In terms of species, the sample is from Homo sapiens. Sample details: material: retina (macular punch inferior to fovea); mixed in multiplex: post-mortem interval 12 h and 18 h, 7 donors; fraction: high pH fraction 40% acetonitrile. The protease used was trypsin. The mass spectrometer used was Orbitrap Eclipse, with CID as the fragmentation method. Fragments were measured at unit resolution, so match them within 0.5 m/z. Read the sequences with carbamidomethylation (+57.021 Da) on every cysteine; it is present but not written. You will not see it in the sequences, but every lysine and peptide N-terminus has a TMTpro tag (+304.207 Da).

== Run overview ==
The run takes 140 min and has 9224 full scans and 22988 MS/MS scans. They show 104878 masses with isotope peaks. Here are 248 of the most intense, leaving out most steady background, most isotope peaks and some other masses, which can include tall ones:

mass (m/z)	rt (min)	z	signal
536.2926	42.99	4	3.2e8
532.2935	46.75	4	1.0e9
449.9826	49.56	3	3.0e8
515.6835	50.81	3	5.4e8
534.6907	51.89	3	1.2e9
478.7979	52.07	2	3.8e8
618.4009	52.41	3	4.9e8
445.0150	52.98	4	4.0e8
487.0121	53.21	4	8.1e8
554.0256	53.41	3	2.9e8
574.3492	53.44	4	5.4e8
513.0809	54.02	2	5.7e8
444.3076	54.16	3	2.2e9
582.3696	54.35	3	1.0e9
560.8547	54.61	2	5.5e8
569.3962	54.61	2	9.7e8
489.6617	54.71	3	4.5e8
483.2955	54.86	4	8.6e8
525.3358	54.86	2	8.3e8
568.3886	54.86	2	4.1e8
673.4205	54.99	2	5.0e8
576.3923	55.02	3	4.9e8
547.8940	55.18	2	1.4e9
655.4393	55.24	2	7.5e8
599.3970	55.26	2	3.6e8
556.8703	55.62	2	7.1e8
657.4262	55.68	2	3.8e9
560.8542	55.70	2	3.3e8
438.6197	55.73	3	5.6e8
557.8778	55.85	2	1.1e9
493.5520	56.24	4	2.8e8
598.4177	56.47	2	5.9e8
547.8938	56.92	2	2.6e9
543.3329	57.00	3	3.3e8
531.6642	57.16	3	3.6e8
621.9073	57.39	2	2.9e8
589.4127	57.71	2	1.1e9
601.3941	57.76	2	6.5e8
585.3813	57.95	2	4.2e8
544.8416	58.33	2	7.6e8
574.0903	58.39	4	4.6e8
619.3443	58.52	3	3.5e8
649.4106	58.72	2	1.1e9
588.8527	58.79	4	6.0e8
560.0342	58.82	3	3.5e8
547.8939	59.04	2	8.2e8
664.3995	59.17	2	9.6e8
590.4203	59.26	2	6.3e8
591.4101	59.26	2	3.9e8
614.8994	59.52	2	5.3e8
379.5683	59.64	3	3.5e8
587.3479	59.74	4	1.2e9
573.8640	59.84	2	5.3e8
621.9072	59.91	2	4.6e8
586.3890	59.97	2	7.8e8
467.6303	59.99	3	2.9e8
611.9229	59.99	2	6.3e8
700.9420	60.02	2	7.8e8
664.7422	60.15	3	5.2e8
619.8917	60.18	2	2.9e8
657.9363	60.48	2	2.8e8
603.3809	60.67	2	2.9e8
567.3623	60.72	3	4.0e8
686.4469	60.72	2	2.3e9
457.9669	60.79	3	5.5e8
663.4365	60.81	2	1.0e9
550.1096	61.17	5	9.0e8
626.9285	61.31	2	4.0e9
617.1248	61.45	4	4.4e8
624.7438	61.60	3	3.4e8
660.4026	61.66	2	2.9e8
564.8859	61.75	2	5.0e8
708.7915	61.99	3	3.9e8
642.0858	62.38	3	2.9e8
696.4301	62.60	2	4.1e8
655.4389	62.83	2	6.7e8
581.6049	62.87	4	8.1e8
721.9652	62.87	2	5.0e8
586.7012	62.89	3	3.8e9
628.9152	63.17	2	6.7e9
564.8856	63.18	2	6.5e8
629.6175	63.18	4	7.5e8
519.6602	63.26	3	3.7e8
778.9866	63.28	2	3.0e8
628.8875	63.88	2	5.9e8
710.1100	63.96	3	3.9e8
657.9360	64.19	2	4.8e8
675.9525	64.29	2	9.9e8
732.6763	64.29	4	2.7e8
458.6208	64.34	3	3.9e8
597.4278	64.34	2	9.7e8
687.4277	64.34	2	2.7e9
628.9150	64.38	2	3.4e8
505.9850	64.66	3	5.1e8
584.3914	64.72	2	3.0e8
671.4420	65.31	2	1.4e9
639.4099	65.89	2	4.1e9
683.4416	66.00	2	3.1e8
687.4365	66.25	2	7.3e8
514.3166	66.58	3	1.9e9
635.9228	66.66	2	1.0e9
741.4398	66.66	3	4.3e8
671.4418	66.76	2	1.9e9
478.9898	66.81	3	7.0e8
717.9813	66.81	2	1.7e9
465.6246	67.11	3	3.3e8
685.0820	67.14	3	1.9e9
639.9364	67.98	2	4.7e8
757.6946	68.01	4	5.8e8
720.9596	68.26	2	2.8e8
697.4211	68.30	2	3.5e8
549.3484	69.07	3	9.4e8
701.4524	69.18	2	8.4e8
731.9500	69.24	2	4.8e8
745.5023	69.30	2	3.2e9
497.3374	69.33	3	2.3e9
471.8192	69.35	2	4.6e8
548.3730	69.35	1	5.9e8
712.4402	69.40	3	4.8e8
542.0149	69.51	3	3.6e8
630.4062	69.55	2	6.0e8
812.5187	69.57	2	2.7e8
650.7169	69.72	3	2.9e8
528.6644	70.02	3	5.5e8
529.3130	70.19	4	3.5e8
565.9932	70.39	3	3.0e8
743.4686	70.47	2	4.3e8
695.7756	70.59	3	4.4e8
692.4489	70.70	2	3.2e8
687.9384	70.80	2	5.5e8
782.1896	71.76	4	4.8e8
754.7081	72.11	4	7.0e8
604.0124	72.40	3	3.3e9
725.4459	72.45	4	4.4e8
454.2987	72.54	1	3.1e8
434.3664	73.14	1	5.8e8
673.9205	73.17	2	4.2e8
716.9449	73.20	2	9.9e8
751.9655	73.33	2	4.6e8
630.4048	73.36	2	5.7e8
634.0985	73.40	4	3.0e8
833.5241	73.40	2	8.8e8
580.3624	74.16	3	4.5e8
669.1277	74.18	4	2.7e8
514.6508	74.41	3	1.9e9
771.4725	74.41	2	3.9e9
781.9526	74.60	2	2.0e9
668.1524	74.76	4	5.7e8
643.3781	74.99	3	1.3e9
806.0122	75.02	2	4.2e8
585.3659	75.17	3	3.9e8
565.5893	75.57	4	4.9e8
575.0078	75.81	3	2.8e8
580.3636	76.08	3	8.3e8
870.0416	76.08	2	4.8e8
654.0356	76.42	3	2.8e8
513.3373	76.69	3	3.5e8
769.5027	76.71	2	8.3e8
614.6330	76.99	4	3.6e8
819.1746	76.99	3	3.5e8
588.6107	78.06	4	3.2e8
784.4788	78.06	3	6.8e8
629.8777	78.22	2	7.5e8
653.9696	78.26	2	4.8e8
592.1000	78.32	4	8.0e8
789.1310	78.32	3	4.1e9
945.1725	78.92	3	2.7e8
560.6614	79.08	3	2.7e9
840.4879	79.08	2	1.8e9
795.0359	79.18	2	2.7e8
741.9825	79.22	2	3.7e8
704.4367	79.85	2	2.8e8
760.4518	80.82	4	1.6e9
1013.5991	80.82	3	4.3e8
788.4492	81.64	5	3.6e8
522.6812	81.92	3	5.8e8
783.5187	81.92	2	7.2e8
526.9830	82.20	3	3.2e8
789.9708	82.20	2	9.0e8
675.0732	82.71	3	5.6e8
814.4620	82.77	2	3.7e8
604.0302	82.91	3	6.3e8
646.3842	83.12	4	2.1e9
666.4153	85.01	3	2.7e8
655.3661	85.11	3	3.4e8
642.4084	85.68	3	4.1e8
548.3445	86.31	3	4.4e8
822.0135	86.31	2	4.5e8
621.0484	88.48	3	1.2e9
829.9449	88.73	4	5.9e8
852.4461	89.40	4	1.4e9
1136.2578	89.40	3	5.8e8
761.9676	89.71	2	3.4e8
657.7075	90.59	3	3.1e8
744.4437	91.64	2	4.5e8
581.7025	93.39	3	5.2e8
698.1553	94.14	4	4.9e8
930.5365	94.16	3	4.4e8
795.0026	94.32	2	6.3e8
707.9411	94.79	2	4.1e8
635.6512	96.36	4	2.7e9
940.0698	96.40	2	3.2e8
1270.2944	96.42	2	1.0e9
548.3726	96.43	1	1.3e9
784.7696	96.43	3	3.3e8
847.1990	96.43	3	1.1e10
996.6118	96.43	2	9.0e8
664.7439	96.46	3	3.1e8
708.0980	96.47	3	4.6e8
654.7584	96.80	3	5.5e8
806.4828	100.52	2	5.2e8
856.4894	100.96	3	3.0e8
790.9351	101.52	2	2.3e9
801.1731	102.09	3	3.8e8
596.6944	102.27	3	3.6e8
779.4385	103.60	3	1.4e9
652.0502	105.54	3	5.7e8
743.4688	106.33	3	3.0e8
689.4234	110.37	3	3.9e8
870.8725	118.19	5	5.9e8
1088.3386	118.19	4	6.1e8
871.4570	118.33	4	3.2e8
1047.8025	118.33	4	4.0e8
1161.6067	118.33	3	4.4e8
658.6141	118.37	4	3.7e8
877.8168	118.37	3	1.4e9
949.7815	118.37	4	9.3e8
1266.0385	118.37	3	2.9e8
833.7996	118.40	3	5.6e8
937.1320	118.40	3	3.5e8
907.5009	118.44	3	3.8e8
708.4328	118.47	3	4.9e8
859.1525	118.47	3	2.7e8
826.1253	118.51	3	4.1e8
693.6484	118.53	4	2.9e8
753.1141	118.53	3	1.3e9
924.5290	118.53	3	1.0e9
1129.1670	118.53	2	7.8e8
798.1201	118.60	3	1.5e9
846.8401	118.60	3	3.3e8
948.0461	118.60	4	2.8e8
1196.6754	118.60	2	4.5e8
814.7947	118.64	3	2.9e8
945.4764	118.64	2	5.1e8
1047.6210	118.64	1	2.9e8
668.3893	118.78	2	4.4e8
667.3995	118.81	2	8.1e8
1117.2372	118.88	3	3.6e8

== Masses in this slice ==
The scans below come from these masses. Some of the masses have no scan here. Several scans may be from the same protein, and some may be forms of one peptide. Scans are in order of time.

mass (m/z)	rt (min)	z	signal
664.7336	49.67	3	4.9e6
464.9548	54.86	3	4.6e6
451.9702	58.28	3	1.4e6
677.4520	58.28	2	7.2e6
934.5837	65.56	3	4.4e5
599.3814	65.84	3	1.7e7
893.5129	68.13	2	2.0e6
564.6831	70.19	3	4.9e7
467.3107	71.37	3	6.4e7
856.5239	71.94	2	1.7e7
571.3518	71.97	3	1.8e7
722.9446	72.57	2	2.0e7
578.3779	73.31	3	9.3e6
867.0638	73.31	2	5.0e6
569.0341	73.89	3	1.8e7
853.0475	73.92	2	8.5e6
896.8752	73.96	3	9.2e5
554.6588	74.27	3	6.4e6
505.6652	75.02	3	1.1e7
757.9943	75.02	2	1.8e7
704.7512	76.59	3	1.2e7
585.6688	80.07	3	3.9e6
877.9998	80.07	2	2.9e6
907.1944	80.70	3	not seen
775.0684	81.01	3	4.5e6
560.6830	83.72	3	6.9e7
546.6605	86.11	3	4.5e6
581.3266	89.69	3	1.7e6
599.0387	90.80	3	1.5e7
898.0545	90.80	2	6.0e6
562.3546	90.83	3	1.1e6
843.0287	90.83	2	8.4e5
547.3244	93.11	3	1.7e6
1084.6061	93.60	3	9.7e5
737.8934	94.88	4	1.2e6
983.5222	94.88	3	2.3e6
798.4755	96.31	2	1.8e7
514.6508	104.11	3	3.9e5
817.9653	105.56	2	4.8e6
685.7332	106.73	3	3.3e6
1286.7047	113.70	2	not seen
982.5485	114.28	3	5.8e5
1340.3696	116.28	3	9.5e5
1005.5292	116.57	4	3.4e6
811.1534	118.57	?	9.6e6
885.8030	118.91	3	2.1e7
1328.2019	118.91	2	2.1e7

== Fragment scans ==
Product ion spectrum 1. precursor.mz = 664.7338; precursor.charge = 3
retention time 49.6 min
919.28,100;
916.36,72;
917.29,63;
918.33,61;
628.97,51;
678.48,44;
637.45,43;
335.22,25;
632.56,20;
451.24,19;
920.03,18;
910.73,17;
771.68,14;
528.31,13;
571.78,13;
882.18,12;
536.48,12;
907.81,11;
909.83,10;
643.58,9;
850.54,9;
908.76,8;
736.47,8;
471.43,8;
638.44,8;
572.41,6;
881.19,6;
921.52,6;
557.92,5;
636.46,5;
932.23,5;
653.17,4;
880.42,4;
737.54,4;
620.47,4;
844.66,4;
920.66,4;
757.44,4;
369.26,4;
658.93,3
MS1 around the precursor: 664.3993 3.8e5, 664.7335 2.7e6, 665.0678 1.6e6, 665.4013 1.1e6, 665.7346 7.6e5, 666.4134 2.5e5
Fragment assignments:
mz,ion
451.24,y1 +K
637.45,y2 +W
736.47,y3 +V
850.54,y4 +N
921.52,y5 +A
536.48,b4^2
571.78,b5^2 +A
678.48,b7^2 +NV
771.68,b8^2 +W
658.93,parent-H2O^3
638.44,y2 13C
Potential peptides:
- KYGNANVWK | 99%

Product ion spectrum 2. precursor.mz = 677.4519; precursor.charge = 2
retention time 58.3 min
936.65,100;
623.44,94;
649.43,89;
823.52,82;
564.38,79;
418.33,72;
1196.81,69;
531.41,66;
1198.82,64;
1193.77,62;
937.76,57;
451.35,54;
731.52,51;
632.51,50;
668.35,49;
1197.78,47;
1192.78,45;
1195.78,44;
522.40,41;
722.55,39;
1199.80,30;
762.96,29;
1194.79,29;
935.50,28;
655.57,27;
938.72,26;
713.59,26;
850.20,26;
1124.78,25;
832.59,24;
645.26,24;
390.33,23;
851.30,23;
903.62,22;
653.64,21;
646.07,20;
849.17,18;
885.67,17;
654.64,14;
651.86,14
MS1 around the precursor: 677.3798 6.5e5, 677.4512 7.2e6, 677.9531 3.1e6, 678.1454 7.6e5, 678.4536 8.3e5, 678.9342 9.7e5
Fragment assignments:
mz,ion
451.35,y1 +K
522.40,y2 +A
623.44,y3 +T
722.55,y4 +V
823.52,y5 +T
936.65,y6 +L
418.33,b1 +L
531.41,b2 +L
632.51,b3 +T
731.52,b4 +V
832.59,b5 +T
903.62,b6 +A
713.59,b4-H2O
885.67,b6-H2O
390.33,a1
668.35,parent-H2O^2
937.76,y6 13C
Potential peptides:
- LLTVTAK | 99%

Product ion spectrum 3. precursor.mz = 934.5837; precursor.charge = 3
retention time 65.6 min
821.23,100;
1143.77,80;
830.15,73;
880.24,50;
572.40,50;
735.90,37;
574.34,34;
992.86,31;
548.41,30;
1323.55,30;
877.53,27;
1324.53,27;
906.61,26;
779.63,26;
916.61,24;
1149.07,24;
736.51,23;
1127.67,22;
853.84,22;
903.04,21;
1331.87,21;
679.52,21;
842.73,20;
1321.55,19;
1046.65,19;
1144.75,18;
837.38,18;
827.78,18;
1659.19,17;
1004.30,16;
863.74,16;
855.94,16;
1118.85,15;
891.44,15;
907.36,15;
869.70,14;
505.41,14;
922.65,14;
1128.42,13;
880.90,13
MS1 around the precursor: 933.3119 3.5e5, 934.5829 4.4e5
Fragment assignments:
mz,ion
548.41,y2 +PK
1046.65,y7
1143.77,y8 +P
572.40,y8^2
1331.87,y10 +ST
1149.07,y16^2
505.41,b2 +TV
679.52,b7^2
735.90,b8^2 +I
1659.19,b10 +ST
830.15,b10^2
1127.67,b16^2
821.23,b10-H2O^2
869.70,b11-H2O^2
1118.85,b16-H2O^2
574.34,a3 or b5^2
779.63,y12^2 or b9^2
1144.75,y8 13C
Potential peptides:
- TVPIKPLISTPPVSSQPK | 90%

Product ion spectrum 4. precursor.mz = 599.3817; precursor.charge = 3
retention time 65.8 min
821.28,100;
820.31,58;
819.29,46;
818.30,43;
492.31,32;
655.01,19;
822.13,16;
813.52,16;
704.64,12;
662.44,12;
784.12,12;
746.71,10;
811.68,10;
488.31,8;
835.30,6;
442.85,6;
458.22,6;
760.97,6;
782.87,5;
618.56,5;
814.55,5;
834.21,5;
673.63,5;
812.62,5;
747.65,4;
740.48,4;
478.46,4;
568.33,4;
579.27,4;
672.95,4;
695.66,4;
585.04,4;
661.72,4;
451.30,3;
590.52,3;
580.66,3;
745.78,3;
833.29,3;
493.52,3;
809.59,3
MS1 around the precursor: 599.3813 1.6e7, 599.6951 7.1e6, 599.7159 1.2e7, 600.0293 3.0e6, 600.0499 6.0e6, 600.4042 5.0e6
Fragment assignments:
mz,ion
488.31,y4
813.52,y7 +PVE
672.95,y9^2 +KV
492.31,b3^2 +FKV
655.01,b6^2 +PVE
704.64,b7^2 +V
811.68,b9^2 +LT
814.55,y7 13C
Potential peptides:
- FKVPVEVLTR | 99%

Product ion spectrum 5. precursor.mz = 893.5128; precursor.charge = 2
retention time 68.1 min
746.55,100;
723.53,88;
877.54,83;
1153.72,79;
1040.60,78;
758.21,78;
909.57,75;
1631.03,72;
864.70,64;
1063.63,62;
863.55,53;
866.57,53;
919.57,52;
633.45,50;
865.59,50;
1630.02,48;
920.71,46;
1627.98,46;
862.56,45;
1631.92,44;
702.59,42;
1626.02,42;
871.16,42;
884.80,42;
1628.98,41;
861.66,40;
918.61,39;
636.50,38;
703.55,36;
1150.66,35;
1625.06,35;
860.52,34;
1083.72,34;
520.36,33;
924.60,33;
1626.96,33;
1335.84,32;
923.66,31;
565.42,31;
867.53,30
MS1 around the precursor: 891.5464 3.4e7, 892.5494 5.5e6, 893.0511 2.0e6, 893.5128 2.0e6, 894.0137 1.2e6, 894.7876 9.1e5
Fragment assignments:
mz,ion
565.42,y2 +NK
636.50,y3 +A
723.53,y4 +S
909.57,y5 +W
1040.60,y6 +M
1153.72,y7 +L
520.36,b2 +SQ
633.45,b3 +I
746.55,b4 +L
877.54,b5 +M
1063.63,b6 +W
1150.66,b7 +S
1335.84,b9 +AN
884.80,parent-H2O^2
Potential peptides:
- SQILMWSANK | 99%

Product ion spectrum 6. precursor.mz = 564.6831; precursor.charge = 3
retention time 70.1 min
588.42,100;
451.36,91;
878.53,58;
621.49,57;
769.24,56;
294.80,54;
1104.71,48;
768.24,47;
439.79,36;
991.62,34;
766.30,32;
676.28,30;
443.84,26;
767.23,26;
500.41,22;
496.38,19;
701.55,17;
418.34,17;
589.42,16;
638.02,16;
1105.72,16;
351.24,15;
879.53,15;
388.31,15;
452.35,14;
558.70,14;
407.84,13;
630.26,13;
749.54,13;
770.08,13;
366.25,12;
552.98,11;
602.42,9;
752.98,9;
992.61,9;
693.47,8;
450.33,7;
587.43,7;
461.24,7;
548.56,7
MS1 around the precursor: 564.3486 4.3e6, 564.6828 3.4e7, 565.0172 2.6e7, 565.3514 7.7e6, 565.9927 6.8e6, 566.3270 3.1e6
Fragment assignments:
mz,ion
451.36,y1 +K
588.42,y2 +H
294.80,y2^2
701.55,y3 +L
351.24,y3^2
407.84,y4^2 +L
638.02,y8^2
418.34,b1 +L
602.42,b3 +PS
749.54,b4 +F
878.53,b5 +E
439.79,b5^2
991.62,b6 +L
496.38,b6^2
1104.71,b7 +L
552.98,b7^2
621.49,b8^2 +H
366.25,b4-H2O^2
558.70,parent-H2O^3
452.35,y1 13C
879.53,b5 13C
992.61,b6 13C
1105.72,b7 13C
Potential peptides:
- LPSFELLHK | 99%

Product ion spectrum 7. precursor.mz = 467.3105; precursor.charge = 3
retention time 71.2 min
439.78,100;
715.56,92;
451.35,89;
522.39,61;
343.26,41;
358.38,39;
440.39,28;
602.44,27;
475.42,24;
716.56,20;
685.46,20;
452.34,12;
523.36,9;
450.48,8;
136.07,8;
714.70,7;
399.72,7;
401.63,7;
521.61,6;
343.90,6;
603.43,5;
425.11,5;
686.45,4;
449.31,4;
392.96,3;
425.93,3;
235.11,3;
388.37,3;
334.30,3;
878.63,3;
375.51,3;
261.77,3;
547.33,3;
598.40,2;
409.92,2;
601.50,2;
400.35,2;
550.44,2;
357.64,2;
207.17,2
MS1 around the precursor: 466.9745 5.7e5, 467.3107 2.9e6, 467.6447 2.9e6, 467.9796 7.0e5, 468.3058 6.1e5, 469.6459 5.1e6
Fragment assignments:
mz,ion
451.35,y1 +K
685.46,y3 +SF
343.26,y3^2
449.31,y5^2 +LV
715.56,b4
358.38,b4^2
440.39,y5-H2O^2
475.42,a2 or b6^2
452.34,y1 13C
686.45,y3 13C
716.56,b4 13C
Potential peptides:
- VVLVSFK | 55%
- LLLASFK | 30%
- LAILYAK | 5%
The evidence is split between these peptides.

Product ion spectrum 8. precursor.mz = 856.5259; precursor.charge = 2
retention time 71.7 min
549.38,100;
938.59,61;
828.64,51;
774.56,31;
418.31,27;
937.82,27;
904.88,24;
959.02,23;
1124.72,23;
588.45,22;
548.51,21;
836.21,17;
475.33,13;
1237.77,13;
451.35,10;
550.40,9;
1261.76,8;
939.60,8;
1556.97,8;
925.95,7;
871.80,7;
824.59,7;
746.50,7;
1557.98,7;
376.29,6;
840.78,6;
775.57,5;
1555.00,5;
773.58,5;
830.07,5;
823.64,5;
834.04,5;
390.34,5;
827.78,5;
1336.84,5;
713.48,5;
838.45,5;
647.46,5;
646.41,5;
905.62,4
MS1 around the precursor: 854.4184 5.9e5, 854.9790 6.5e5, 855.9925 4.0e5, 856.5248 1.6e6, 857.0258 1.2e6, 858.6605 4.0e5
Fragment assignments:
mz,ion
451.35,y1 +K
550.40,y2 +V
713.48,y3 +Y
938.59,y5 +PQ
1124.72,y6 +W
1237.77,y7 +I
1336.84,y8 +V
376.29,b1 +A
475.33,b2 +V
588.45,b3 +I
774.56,b4 +W
1261.76,b8
824.59,y4-NH3
746.50,a4
775.57,b4 13C
939.60,y5 13C
Potential peptides:
- AVIWPQYVK | 99%

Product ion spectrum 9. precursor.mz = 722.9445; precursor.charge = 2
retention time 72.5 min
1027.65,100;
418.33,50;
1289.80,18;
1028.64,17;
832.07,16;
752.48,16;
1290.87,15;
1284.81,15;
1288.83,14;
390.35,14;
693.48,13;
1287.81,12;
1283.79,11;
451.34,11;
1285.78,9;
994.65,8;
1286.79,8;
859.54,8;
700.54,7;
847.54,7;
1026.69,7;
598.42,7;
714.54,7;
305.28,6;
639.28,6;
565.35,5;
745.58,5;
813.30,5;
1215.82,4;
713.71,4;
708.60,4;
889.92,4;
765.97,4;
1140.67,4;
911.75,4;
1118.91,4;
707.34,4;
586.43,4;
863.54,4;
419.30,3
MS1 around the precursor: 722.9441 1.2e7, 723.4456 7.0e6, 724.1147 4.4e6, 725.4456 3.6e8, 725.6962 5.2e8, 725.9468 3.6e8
Fragment assignments:
mz,ion
451.34,y1 +K
598.42,y2 +F
745.58,y3 +F
859.54,y4 +N
1027.65,y6 +PA
418.33,b1 +L
586.43,b3 +PA
700.54,b4 +N
847.54,b5 +F
994.65,b6 +F
390.35,a1
419.30,b1 13C
1028.64,y6 13C
Potential peptides:
- LPANFFK | 95%

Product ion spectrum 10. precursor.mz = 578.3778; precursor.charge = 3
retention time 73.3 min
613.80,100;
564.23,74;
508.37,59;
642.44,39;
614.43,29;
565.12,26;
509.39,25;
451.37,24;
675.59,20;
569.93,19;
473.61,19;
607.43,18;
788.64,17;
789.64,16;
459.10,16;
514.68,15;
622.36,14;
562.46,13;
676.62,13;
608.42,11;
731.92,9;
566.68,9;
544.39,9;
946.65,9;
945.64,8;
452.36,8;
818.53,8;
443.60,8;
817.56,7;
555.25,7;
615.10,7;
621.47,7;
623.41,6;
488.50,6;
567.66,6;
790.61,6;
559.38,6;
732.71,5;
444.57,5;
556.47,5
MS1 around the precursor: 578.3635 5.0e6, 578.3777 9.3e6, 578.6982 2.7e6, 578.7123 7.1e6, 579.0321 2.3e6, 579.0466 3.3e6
Fragment assignments:
mz,ion
451.37,y1 +K
508.37,y2 +G
607.43,y3 +V
459.10,y6^2 +PIV
817.56,b5
514.68,b7^2 +PI
564.23,b8^2 +V
613.80,b9^2 +V
452.36,y1 13C
Potential peptides:
- NLLATPIVVGK | 99%

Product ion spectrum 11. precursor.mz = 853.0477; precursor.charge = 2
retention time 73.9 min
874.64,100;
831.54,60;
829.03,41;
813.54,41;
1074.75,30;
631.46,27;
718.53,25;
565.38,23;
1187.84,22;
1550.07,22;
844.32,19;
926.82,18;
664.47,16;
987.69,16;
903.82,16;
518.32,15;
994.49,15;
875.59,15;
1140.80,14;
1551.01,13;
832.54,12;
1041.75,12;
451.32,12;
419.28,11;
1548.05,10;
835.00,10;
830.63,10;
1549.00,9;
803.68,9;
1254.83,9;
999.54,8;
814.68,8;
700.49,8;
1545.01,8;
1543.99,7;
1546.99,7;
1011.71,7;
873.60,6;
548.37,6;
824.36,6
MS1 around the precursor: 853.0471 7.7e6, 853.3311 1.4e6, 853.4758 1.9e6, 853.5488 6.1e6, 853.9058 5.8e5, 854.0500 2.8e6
Fragment assignments:
mz,ion
451.32,y1 +K
565.38,y2 +N
664.47,y3 +V
874.64,y5 +PI
987.69,y6 +L
1074.75,y7 +S
1187.84,y8 +L
419.28,b1 +N
518.32,b2 +V
631.46,b3 +L
718.53,b4 +S
831.54,b5 +L
1041.75,b7 +PI
1140.80,b8 +V
1254.83,b9 +N
548.37,y2-NH3
700.49,b4-H2O
813.54,b5-H2O
844.32,parent-H2O^2
814.68,b5-H2O 13C
832.54,b5 13C
875.59,y5 13C
Potential peptides:
- NVLSLPIVNK | 99%

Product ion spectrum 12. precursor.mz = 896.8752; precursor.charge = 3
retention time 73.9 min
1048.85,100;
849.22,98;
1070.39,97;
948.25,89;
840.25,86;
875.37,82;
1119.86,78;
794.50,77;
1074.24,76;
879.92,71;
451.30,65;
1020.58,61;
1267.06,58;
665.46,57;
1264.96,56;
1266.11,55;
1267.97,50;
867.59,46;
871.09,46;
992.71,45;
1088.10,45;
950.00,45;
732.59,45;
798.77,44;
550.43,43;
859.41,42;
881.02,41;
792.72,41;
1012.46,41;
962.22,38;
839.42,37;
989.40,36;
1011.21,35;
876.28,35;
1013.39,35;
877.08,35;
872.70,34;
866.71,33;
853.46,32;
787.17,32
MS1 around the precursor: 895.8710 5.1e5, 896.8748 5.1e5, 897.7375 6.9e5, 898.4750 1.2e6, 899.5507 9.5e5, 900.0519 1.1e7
Fragment assignments:
mz,ion
451.30,y1 +K
550.43,y2 +V
665.46,y3 +D
794.50,y4 +E
992.71,y6 +VV
798.77,b10^2
849.22,b11^2 +T
948.25,b13^2 +VV
1070.39,b15^2 +ED
1119.86,b16^2 +V
Potential peptides:
- KIFVGGLSANTVVEDVK | 90%

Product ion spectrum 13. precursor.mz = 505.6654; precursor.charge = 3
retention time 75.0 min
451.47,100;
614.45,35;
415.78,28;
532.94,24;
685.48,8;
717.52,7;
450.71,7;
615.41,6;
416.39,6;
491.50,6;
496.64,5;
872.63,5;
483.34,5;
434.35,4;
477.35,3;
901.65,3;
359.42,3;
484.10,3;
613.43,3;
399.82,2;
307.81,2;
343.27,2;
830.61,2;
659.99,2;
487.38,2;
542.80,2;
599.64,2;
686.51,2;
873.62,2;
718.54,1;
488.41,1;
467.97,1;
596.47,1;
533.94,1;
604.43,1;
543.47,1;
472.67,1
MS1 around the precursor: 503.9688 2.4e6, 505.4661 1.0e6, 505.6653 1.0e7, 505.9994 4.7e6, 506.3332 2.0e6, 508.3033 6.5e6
Fragment assignments:
mz,ion
614.45,y2 +YK
307.81,y2^2
685.48,y3 +A
343.27,y3^2
399.82,y4^2 +L
491.50,b2 +SV
717.52,b4 +LL
359.42,b4^2
830.61,b5 +L
415.78,b5^2
901.65,b6 +A
532.94,b7^2 +Y
434.35,y1-NH3
451.47,y1 or b6^2
615.41,y2 13C
686.51,y3 13C
718.54,b4 13C
Potential peptides:
- SVLLLAYK | 99%

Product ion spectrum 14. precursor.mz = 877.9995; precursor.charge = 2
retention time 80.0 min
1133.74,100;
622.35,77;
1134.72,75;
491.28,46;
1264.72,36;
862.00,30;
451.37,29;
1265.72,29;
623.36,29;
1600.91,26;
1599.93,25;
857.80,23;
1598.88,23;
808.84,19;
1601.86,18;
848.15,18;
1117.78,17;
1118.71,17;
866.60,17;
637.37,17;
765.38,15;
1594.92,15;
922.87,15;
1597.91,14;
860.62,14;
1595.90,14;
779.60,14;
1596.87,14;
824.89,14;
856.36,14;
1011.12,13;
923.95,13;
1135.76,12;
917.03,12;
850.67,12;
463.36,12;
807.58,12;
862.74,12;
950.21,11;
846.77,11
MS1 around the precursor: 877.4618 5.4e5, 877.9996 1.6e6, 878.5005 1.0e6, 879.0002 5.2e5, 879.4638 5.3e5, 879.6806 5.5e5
Fragment assignments:
mz,ion
451.37,y1 +K
637.37,y2 +W
765.38,y3 +Q
866.60,y4 +T
1133.74,y7 +PGI
1264.72,y8 +M
491.28,b1 +W
622.35,b2 +M
463.36,a1
623.36,b2 13C
1134.72,y7 13C
1265.72,y8 13C
Potential peptides:
- WMPGITQWK | 99%

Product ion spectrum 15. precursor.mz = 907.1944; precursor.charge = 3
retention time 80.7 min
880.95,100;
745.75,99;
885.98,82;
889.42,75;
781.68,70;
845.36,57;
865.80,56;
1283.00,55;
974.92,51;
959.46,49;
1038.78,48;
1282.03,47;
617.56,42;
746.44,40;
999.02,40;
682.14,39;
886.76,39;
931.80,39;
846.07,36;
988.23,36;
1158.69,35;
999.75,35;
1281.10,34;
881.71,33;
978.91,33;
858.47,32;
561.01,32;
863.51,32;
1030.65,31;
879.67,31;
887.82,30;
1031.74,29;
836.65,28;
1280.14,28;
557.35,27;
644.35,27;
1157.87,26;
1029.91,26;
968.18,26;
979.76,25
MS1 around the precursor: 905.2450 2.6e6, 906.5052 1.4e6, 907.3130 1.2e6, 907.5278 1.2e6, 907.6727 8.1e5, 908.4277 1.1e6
Fragment assignments:
mz,ion
557.35,y5
644.35,y6 +S
745.75,y7 +T
858.47,y8 +L
959.46,y9 +T
1030.65,y10 +A
1158.69,y11 +Q
978.91,b3 +KLQ
561.01,b5^2 +AA
617.56,b6^2 +L
682.14,b7^2 +E
781.68,b9^2 +QA
931.80,b12^2 +QAT
988.23,b13^2 +L
1038.78,b14^2 +T
1029.91,b14-H2O^2
979.76,b3 13C
Potential peptides:
- KLQAALEQAQATLTSPEVGR | 99%

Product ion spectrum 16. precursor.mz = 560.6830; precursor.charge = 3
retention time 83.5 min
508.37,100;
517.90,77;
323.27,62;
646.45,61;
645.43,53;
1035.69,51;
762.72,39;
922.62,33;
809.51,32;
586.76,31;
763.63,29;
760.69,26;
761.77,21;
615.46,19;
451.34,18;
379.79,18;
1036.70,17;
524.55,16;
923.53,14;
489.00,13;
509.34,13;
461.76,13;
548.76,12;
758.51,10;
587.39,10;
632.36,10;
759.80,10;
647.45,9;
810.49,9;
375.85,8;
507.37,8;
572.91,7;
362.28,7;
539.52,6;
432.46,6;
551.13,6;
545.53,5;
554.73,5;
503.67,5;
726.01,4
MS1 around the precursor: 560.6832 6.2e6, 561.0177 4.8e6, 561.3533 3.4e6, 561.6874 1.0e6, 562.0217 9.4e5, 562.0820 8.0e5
Fragment assignments:
mz,ion
451.34,y1 +K
508.37,y2 +G
645.43,y3 +H
323.27,y3^2
758.51,y4 +L
379.79,y4^2
517.90,y6^2 +YI
632.36,y8^2 +ID
646.45,b3 +IID
809.51,b4 +Y
922.62,b5 +I
461.76,b5^2
1035.69,b6 +L
586.76,b7^2 +H
615.46,b8^2 +G
554.73,parent-H2O^3
509.34,y2 13C
647.45,b3 13C
810.49,b4 13C
923.53,b5 13C
1036.70,b6 13C
Potential peptides:
- IIDYILHGK | 99%

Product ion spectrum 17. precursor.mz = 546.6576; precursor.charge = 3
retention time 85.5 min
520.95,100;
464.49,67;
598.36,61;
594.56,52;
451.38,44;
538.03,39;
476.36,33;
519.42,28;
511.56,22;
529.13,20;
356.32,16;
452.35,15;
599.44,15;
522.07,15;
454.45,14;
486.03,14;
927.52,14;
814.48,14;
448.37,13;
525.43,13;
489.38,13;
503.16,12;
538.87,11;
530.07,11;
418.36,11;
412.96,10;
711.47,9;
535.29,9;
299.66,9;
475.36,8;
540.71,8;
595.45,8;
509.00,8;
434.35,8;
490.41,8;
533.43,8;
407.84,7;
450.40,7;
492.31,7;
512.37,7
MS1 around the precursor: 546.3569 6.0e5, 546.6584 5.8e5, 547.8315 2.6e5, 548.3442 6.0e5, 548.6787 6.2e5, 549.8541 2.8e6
Fragment assignments:
mz,ion
451.38,y1 +K
598.36,y2 +M[Oxidation]
299.66,y2^2
711.47,y3 +L
356.32,y3^2
412.96,y4^2 +L
814.48,b4
407.84,b4^2
927.52,b5 +L
464.49,b5^2
520.95,b6^2 +L
594.56,b7^2 +M[Oxidation]
434.35,y1-NH3
540.71,parent-H2O^3
452.35,y1 13C
599.44,y2 13C
Potential peptides:
- SFFQLLM[Oxidation]K | 99%

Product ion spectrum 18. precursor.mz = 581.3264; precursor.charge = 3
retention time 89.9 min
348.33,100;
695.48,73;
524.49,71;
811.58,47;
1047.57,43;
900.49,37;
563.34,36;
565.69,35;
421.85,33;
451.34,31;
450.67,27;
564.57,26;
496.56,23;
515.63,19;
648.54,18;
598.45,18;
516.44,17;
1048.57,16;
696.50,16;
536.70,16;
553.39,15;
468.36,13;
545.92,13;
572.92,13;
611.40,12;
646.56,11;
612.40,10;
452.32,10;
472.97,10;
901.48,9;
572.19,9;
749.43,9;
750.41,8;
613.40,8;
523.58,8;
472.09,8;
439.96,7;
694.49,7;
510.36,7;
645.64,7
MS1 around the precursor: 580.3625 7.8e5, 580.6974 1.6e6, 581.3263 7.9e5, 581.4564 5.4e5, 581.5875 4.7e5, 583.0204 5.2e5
Fragment assignments:
mz,ion
451.34,y1 +K
598.45,y2 +F
695.48,y3 +P
348.33,y3^2
421.85,y4^2 +F
468.36,b1 +Y
900.49,b5
450.67,b5^2
1047.57,b6 +F
524.49,b6^2
572.92,b7^2 +P
646.56,b8^2 +F
694.49,b3-H2O
452.32,y1 13C
696.50,y3 13C
901.48,b5 13C
1048.57,b6 13C
Potential peptides:
- YFPGMFPFK | 99%

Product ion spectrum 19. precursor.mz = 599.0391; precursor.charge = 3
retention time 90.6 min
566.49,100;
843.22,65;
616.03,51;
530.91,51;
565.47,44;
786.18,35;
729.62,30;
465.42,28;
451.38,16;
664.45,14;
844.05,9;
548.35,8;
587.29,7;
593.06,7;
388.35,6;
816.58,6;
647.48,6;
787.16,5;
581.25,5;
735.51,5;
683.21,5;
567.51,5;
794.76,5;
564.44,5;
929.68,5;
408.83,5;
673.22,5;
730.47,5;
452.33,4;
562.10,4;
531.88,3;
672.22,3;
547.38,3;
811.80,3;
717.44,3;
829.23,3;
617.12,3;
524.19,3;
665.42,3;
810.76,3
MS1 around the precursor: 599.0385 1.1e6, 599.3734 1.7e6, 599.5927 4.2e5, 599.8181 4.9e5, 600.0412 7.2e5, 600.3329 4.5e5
Fragment assignments:
mz,ion
451.38,y1 +K
565.47,y2 +N
664.45,y3 +V
735.51,y4 +A
816.58,b5
408.83,b5^2
929.68,b6 +I
465.42,b6^2
530.91,b7^2 +M
566.49,b8^2 +A
616.03,b9^2 +V
547.38,y2-H2O
548.35,y2-NH3
647.48,y3-NH3
452.33,y1 13C
665.42,y3 13C
Potential peptides:
- EVLAVIMAVNK | 99%

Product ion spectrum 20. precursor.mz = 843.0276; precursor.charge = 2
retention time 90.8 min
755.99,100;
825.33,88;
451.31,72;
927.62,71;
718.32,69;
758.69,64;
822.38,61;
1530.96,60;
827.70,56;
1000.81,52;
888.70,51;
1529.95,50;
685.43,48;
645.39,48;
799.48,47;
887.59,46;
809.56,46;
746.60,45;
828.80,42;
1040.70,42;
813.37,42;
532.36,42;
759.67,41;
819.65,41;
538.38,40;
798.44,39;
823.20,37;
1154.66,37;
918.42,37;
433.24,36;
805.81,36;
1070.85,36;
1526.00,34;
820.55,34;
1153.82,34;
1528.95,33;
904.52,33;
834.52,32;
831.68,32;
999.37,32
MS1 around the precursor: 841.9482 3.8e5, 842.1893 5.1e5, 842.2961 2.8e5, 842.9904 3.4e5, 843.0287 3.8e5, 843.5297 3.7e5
Fragment assignments:
mz,ion
451.31,y1 +K
538.38,y2 +S
685.43,y3 +F
798.44,y4 +I
927.62,y5 +E
1040.70,y6 +L
1153.82,y7 +L
433.24,b1 +Q
532.36,b2 +V
645.39,b3 +L
887.59,b5 +LE
1000.81,b6 +I
Potential peptides:
- QVLLEIFSK | 99%

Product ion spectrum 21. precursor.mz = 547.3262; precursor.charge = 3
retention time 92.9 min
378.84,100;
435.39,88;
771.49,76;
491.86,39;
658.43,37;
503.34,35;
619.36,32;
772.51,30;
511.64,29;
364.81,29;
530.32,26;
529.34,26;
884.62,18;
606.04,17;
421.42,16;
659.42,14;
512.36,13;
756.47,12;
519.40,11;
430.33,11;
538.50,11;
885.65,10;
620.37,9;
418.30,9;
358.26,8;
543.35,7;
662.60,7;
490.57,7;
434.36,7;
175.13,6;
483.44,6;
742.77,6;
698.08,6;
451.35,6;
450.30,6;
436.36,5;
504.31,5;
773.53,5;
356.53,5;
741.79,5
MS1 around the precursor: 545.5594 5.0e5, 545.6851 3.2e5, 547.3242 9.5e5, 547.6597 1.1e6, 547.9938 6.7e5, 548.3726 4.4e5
Fragment assignments:
mz,ion
175.13,y1 +R
430.33,y4 +IAA
543.35,y5 +L
658.43,y6 +D
771.49,y7 +L
884.62,y8 +L
511.64,y9^2 +H
619.36,b2 +WQ
756.47,b3 +H
378.84,b3^2
435.39,b4^2 +L
491.86,b5^2 +L
606.04,b7^2 +DL
662.60,b8^2 +I
698.08,b9^2 +A
620.37,b2 13C
659.42,y6 13C
772.51,y7 13C
885.65,y8 13C
Potential peptides:
- WQHLLDLIAAR | 99%

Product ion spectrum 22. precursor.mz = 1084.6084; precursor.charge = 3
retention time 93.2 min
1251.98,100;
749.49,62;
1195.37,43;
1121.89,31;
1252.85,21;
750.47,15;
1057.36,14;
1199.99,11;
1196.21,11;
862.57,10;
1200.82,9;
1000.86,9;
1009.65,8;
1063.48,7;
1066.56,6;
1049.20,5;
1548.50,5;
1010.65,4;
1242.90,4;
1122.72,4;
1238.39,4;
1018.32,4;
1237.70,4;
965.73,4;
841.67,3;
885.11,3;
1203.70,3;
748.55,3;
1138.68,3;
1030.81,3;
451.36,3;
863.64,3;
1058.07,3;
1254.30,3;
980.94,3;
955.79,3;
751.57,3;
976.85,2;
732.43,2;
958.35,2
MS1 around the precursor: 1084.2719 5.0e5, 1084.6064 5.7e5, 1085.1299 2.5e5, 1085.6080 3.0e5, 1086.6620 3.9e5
Fragment assignments:
mz,ion
451.36,y1 +K
749.49,y4 +PNS
862.57,y5 +I
1009.65,y6 +F
1138.68,y7 +E
965.73,b3 +KLD
748.55,b8^2
841.67,b10^2 +SV
885.11,b11^2 +S
1000.86,b13^2 +CA
1057.36,b14^2 +L
1121.89,b15^2 +E
1195.37,b16^2 +F
1251.98,b17^2 +I
732.43,y4-NH3
1242.90,b17-H2O^2
750.47,y4 13C
863.64,y5 13C
1010.65,y6 13C
Potential peptides:
- KLDSLGLCSVSCALEFIPNSK picked at isotope +1 | 99%

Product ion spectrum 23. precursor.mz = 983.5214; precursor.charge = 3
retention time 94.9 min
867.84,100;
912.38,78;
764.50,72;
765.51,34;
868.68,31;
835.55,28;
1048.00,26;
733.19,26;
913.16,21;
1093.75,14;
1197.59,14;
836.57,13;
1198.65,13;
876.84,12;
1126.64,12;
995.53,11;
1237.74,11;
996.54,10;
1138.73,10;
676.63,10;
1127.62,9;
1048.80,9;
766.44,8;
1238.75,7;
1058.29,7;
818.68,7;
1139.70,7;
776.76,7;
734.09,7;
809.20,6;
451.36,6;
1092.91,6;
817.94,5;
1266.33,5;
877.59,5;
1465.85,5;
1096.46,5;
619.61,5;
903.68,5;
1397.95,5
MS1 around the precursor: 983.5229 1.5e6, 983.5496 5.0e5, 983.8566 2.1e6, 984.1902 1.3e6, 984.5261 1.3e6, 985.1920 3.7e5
Fragment assignments:
mz,ion
451.36,y1 +K
764.50,y4 +PSE
835.55,y5 +A
995.53,y6 +C
1126.64,y7 +M
1197.59,y8 +A
1397.95,y10 +TV
1138.73,b8
1237.74,b9 +V
676.63,b11^2 +GG
733.19,b12^2 +L
776.76,b13^2 +S
876.84,b15^2 +TV
912.38,b16^2 +A
817.94,b14-H2O^2
867.84,b15-H2O^2
765.51,y4 13C
836.57,y5 13C
1127.62,y7 13C
1139.70,b8 13C
1198.65,y8 13C
1238.75,b9 13C
Potential peptides:
- AAWYTAGIVGGLSTVAMCAPSEK | 90%

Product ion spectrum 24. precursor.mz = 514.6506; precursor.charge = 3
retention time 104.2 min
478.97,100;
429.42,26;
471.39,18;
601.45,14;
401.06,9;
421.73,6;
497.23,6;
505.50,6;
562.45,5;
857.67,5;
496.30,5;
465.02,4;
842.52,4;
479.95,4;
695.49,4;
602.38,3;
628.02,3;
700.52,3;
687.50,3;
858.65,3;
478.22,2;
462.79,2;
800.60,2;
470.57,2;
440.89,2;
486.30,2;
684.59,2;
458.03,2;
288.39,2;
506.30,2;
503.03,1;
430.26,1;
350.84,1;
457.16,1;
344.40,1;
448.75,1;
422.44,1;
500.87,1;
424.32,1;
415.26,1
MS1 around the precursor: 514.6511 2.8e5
Fragment assignments:
mz,ion
601.45,y5
700.52,y6 +V
695.49,b3 +YLN
842.52,b4 +F
471.39,b5^2 +V
628.02,b8^2 +SII
562.45,b7-H2O^2
602.38,y5 13C
Potential peptides:
- YLNFVSIILR | 90%

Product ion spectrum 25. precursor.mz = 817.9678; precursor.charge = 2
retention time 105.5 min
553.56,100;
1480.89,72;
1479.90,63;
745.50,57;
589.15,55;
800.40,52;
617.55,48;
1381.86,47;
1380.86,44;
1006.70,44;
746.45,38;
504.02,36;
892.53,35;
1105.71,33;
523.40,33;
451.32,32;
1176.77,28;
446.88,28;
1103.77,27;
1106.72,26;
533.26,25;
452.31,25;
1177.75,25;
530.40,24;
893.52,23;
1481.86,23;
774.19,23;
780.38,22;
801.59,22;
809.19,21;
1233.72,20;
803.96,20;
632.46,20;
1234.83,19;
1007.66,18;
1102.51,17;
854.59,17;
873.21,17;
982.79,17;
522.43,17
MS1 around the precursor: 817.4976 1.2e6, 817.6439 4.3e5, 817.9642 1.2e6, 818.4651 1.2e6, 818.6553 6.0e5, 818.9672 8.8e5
Fragment assignments: none made
Potential peptides: unassigned

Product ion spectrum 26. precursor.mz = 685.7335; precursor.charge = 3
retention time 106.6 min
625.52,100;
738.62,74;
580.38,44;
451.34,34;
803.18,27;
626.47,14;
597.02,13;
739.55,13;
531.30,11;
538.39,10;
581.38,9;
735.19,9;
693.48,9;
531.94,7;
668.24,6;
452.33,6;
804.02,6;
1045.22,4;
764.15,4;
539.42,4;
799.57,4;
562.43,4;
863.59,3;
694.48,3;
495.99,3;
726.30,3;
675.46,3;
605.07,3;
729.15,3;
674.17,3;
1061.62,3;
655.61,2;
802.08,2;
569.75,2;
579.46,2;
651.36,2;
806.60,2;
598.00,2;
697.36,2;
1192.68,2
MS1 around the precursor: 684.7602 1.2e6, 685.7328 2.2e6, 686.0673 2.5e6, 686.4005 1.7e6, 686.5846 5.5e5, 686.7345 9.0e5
Fragment assignments:
mz,ion
451.34,y1 +K
580.38,y2 +E
693.48,y3 +L
806.60,y4 +L
863.59,y5 +G
495.99,b6^2
1061.62,b7 +A
1192.68,b8 +M
597.02,b8^2
625.52,b9^2 +G
738.62,b11^2 +LL
803.18,b12^2 +E
562.43,y2-H2O
675.46,y3-H2O
531.30,b7^2 or b2
452.33,y1 13C
581.38,y2 13C
694.48,y3 13C
Potential peptides:
- LLDICAAMGLLEK | 99%

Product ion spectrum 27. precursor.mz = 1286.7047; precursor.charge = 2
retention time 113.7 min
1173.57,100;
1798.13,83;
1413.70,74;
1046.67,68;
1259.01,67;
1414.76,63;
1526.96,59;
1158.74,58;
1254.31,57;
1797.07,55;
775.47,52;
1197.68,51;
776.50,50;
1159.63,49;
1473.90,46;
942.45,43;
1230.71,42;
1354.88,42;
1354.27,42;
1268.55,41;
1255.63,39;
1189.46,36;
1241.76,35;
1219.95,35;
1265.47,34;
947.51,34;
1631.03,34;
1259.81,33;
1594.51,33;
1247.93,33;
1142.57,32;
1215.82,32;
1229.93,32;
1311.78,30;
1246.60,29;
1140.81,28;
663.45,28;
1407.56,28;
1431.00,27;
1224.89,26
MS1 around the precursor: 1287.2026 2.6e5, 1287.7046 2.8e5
Fragment assignments:
mz,ion
942.45,y8
1142.57,y10 +AE
1255.63,y11 +L
1413.70,y13 +SA
1526.96,y14 +I
1797.07,y17 +GNV
663.45,b4
947.51,b7 +LGN
1046.67,b8 +V
1246.60,b10 +IS
1431.00,b12 +AL
1631.03,b14 +AE
1414.76,y13 13C
Potential peptides:
- SLSALGNVISALAEGSTYVPYR | 90%

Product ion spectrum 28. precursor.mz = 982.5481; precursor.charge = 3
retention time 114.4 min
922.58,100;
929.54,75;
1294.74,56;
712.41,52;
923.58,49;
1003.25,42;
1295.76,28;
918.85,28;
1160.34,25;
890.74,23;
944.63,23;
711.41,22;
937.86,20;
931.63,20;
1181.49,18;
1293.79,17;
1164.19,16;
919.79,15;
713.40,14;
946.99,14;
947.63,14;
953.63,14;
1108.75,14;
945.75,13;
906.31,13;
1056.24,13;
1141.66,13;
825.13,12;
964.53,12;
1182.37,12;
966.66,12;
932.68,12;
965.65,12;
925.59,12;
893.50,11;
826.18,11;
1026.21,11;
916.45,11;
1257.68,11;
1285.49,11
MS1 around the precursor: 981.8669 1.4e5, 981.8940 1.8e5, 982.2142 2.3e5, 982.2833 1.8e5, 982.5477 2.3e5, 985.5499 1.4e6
Fragment assignments:
mz,ion
712.41,y6
922.58,y8 +PI
1108.75,y10 +SV
931.63,b5
1294.74,b8 +SYL
890.74,b13^2
825.13,b12-H2O^2
953.63,b15-H2O^2
1003.25,b16-H2O^2
713.40,y6 13C
923.58,y8 13C
932.68,b5 13C
1295.76,b8 13C
Potential peptides:
- WLVEVSYLPMSGLGSVPIPLQQAR picked at isotope +1 | 90%

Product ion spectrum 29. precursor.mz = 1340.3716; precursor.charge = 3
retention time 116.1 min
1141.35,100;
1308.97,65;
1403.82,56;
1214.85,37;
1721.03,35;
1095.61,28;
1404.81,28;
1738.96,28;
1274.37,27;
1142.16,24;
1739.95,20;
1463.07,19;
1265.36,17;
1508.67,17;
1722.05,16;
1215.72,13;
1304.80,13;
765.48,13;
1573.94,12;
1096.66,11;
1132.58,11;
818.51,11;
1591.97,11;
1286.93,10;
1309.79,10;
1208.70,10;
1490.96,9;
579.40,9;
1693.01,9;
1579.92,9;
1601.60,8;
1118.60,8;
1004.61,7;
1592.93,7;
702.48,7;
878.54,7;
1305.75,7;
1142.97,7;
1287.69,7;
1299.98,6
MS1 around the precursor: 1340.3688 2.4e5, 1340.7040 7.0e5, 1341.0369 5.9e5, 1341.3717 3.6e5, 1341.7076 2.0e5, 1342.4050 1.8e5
Fragment assignments:
mz,ion
579.40,y2 +QK
765.48,y3 +W
878.54,y4 +L
1095.61,y6 +GC
1208.70,y7 +L
1579.92,y10 +DQQ
1693.01,y11 +L
1141.35,y17^2
1214.85,y18^2 +F
1265.36,y19^2 +T
1308.97,y20^2 +S
1508.67,y24^2
1601.60,y26^2 +SV
818.51,b4
1004.61,b6 +SV
1118.60,b7 +N
1304.80,b9 +SV
1403.82,b10 +V
1490.96,b11 +S
1591.97,b12 +T
1738.96,b13 +F
1463.07,b24^2
1721.03,b28^2
1573.94,b12-H2O
1132.58,y17-NH3^2 or y17-H2O^2
1096.66,y6 13C
1305.75,b9 13C
1404.81,b10 13C
1592.93,b12 13C
1739.95,b13 13C
Potential peptides:
- IWDVSVNSVVSTFPM[Oxidation]GSTVLDQQLGCLWQK | 99%

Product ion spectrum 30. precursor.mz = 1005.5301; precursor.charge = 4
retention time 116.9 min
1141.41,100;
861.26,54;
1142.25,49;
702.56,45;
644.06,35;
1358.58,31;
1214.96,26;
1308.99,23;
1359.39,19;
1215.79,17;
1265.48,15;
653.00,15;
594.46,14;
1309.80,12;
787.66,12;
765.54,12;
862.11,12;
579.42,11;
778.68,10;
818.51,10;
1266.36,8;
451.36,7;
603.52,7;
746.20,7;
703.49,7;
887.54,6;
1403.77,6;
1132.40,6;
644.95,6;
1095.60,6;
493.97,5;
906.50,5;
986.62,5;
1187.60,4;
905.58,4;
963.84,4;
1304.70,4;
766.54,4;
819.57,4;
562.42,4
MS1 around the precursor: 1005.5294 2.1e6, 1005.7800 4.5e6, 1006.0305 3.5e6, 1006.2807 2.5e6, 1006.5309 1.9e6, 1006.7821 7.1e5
Same neutral mass as scan 29, at another charge. The peaks in common include that scan's b10, y2, y3, y6, y17^2, y18^2, y19^2 and y20^2.
Fragment assignments:
mz,ion
451.36,y1 +K
579.42,y2 +Q
765.54,y3 +W
1095.60,y6 +GCL
1141.41,y17^2
1214.96,y18^2 +F
1265.48,y19^2 +T
1308.99,y20^2 +S
1358.58,y21^2 +V
818.51,b4
905.58,b5 +S
1304.70,b9
653.00,b9^2
1403.77,b10 +V
702.56,b10^2
562.42,y2-NH3
887.54,b5-H2O
986.62,b6-H2O
1187.60,b8-H2O
766.54,y3 13C
819.57,b4 13C
Potential peptides:
- IWDVSVNSVVSTFPM[Oxidation]GSTVLDQQLGCLWQK | 90%

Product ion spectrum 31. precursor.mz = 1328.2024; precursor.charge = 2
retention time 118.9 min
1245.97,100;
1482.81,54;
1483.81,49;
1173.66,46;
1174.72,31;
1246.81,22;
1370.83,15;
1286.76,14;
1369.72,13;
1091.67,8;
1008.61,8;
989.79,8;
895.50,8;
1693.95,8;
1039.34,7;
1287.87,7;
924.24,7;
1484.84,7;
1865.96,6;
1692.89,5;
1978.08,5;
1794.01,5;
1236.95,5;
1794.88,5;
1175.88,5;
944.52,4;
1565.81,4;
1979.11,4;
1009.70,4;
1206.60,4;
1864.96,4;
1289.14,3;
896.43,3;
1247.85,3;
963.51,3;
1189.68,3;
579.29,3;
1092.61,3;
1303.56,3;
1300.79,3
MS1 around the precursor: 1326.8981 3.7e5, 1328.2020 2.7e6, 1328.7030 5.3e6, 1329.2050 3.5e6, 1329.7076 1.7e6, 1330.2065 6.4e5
Fragment assignments:
mz,ion
579.29,y5
963.51,y9
1173.66,y11 +PL
1286.76,y12 +L
944.52,b5
1091.67,b6 +F
1206.60,b7 +D
1369.72,b8 +Y
1482.81,b9 +L
1692.89,b11 +PL
1794.01,b12 +T
1864.96,b13 +A
1978.08,b14 +L
1693.95,y15-H2O
1092.61,b6 13C
1174.72,y11 13C
1287.87,y12 13C
1483.81,b9 13C
1794.88,b12 13C
1979.11,b14 13C
Potential peptides:
- YFTDLFDYLPLTALVDGQIF | 99%

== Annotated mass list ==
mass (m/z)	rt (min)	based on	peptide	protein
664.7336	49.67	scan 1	KYGNANVWK	PPP2CA (or a close relative)
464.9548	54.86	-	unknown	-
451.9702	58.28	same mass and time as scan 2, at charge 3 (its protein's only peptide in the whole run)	LLTVTAK	DPP6 (rests on one peptide)
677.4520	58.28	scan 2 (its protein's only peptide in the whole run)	LLTVTAK	DPP6 (rests on one peptide)
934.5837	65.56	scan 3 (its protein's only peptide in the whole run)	TVPIKPLISTPPVSSQPK	WAC (rests on one peptide)
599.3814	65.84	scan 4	FKVPVEVLTR	PDE6C
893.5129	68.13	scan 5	SQILMWSANK	PDE6C
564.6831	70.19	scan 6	LPSFELLHK	DDB1
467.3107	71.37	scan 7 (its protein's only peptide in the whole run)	VVLVSFK (uncertain)	CPTP, if the peptide is right (rests on one peptide)
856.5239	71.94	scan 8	AVIWPQYVK	GHITM
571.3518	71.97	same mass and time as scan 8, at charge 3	AVIWPQYVK	GHITM
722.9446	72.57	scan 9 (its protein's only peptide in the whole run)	LPANFFK	APOBEC2 (rests on one peptide)
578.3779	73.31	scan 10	NLLATPIVVGK	PDE6C
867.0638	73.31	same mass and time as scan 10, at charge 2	NLLATPIVVGK	PDE6C
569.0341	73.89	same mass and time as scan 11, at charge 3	NVLSLPIVNK	PDE6C
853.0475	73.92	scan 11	NVLSLPIVNK	PDE6C
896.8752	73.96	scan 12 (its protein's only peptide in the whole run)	KIFVGGLSANTVVEDVK	MSI2 (rests on one peptide)
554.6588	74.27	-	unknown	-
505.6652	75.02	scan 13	SVLLLAYK	DDB1
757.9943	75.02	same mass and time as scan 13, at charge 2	SVLLLAYK	DDB1
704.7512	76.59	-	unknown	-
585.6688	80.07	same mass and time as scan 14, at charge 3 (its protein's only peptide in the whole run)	WMPGITQWK	NSUN2 (rests on one peptide)
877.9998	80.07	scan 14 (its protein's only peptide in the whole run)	WMPGITQWK	NSUN2 (rests on one peptide)
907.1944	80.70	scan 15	KLQAALEQAQATLTSPEVGR	SYNE1
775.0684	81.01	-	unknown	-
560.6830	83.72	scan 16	IIDYILHGK	PDE6C
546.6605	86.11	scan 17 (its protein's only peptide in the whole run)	SFFQLLM[Oxidation]K	NMES1 (rests on one peptide)
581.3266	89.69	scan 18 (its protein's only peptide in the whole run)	YFPGMFPFK	SCARB1 (rests on one peptide)
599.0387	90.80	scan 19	EVLAVIMAVNK	PDE6C
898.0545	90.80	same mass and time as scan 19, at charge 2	EVLAVIMAVNK	PDE6C
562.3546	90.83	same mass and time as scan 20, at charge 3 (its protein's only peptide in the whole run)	QVLLEIFSK	POLR3E (rests on one peptide)
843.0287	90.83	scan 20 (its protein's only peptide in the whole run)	QVLLEIFSK	POLR3E (rests on one peptide)
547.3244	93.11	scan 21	WQHLLDLIAAR	SYNE1
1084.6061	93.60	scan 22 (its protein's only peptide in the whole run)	KLDSLGLCSVSCALEFIPNSK picked at isotope +1	TACO1 (rests on one peptide)
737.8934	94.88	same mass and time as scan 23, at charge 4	AAWYTAGIVGGLSTVAMCAPSEK	GHITM
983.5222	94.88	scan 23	AAWYTAGIVGGLSTVAMCAPSEK	GHITM
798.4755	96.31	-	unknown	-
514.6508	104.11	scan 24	YLNFVSIILR	PDE6C
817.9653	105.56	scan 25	unknown	-
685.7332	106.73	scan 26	LLDICAAMGLLEK	ASMTL
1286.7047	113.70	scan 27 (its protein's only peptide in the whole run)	SLSALGNVISALAEGSTYVPYR	KIF5B (rests on one peptide)
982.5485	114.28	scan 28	WLVEVSYLPMSGLGSVPIPLQQAR picked at isotope +1	SYNE1
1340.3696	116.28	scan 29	IWDVSVNSVVSTFPM[Oxidation]GSTVLDQQLGCLWQK	WDR1
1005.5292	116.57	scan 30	IWDVSVNSVVSTFPM[Oxidation]GSTVLDQQLGCLWQK	WDR1
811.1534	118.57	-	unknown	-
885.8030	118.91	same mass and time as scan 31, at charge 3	YFTDLFDYLPLTALVDGQIF	PPP2CA (or a close relative)
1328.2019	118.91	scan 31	YFTDLFDYLPLTALVDGQIF	PPP2CA (or a close relative)

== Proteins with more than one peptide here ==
- Scans 1 and 31: 2 peptides of Serine/threonine-protein phosphatase 2A catalytic subunit alpha isoform (PPP2CA, P67775). These scans cover residues 136-164 of its 309 residues. Each could also come from a close relative.
- Scans 4, 5, 10, 11, 16, 19 and 24: 7 peptides of Cone cGMP-specific 3',5'-cyclic phosphodiesterase subunit alpha' (PDE6C, P51160). These scans cover residues 178-199, 216-225, 240-249, 320-328, 386-395 and 538-547 of its 858 residues.
- Scans 6 and 13: 2 peptides of DNA damage-binding protein 1 (DDB1, Q16531). These scans cover residues 571-579 and 929-936 of its 1140 residues.
- Scans 8 and 23: 2 peptides of Growth hormone-inducible transmembrane protein (GHITM, Q9H3K2). These scans cover residues 113-121 and 218-240 of its 345 residues.
- Scans 15, 21 and 28: 3 peptides of Nesprin-1 (SYNE1, Q8NF91). These scans cover residues 5643-5662, 7578-7601 and 7866-7876 of its 8797 residues.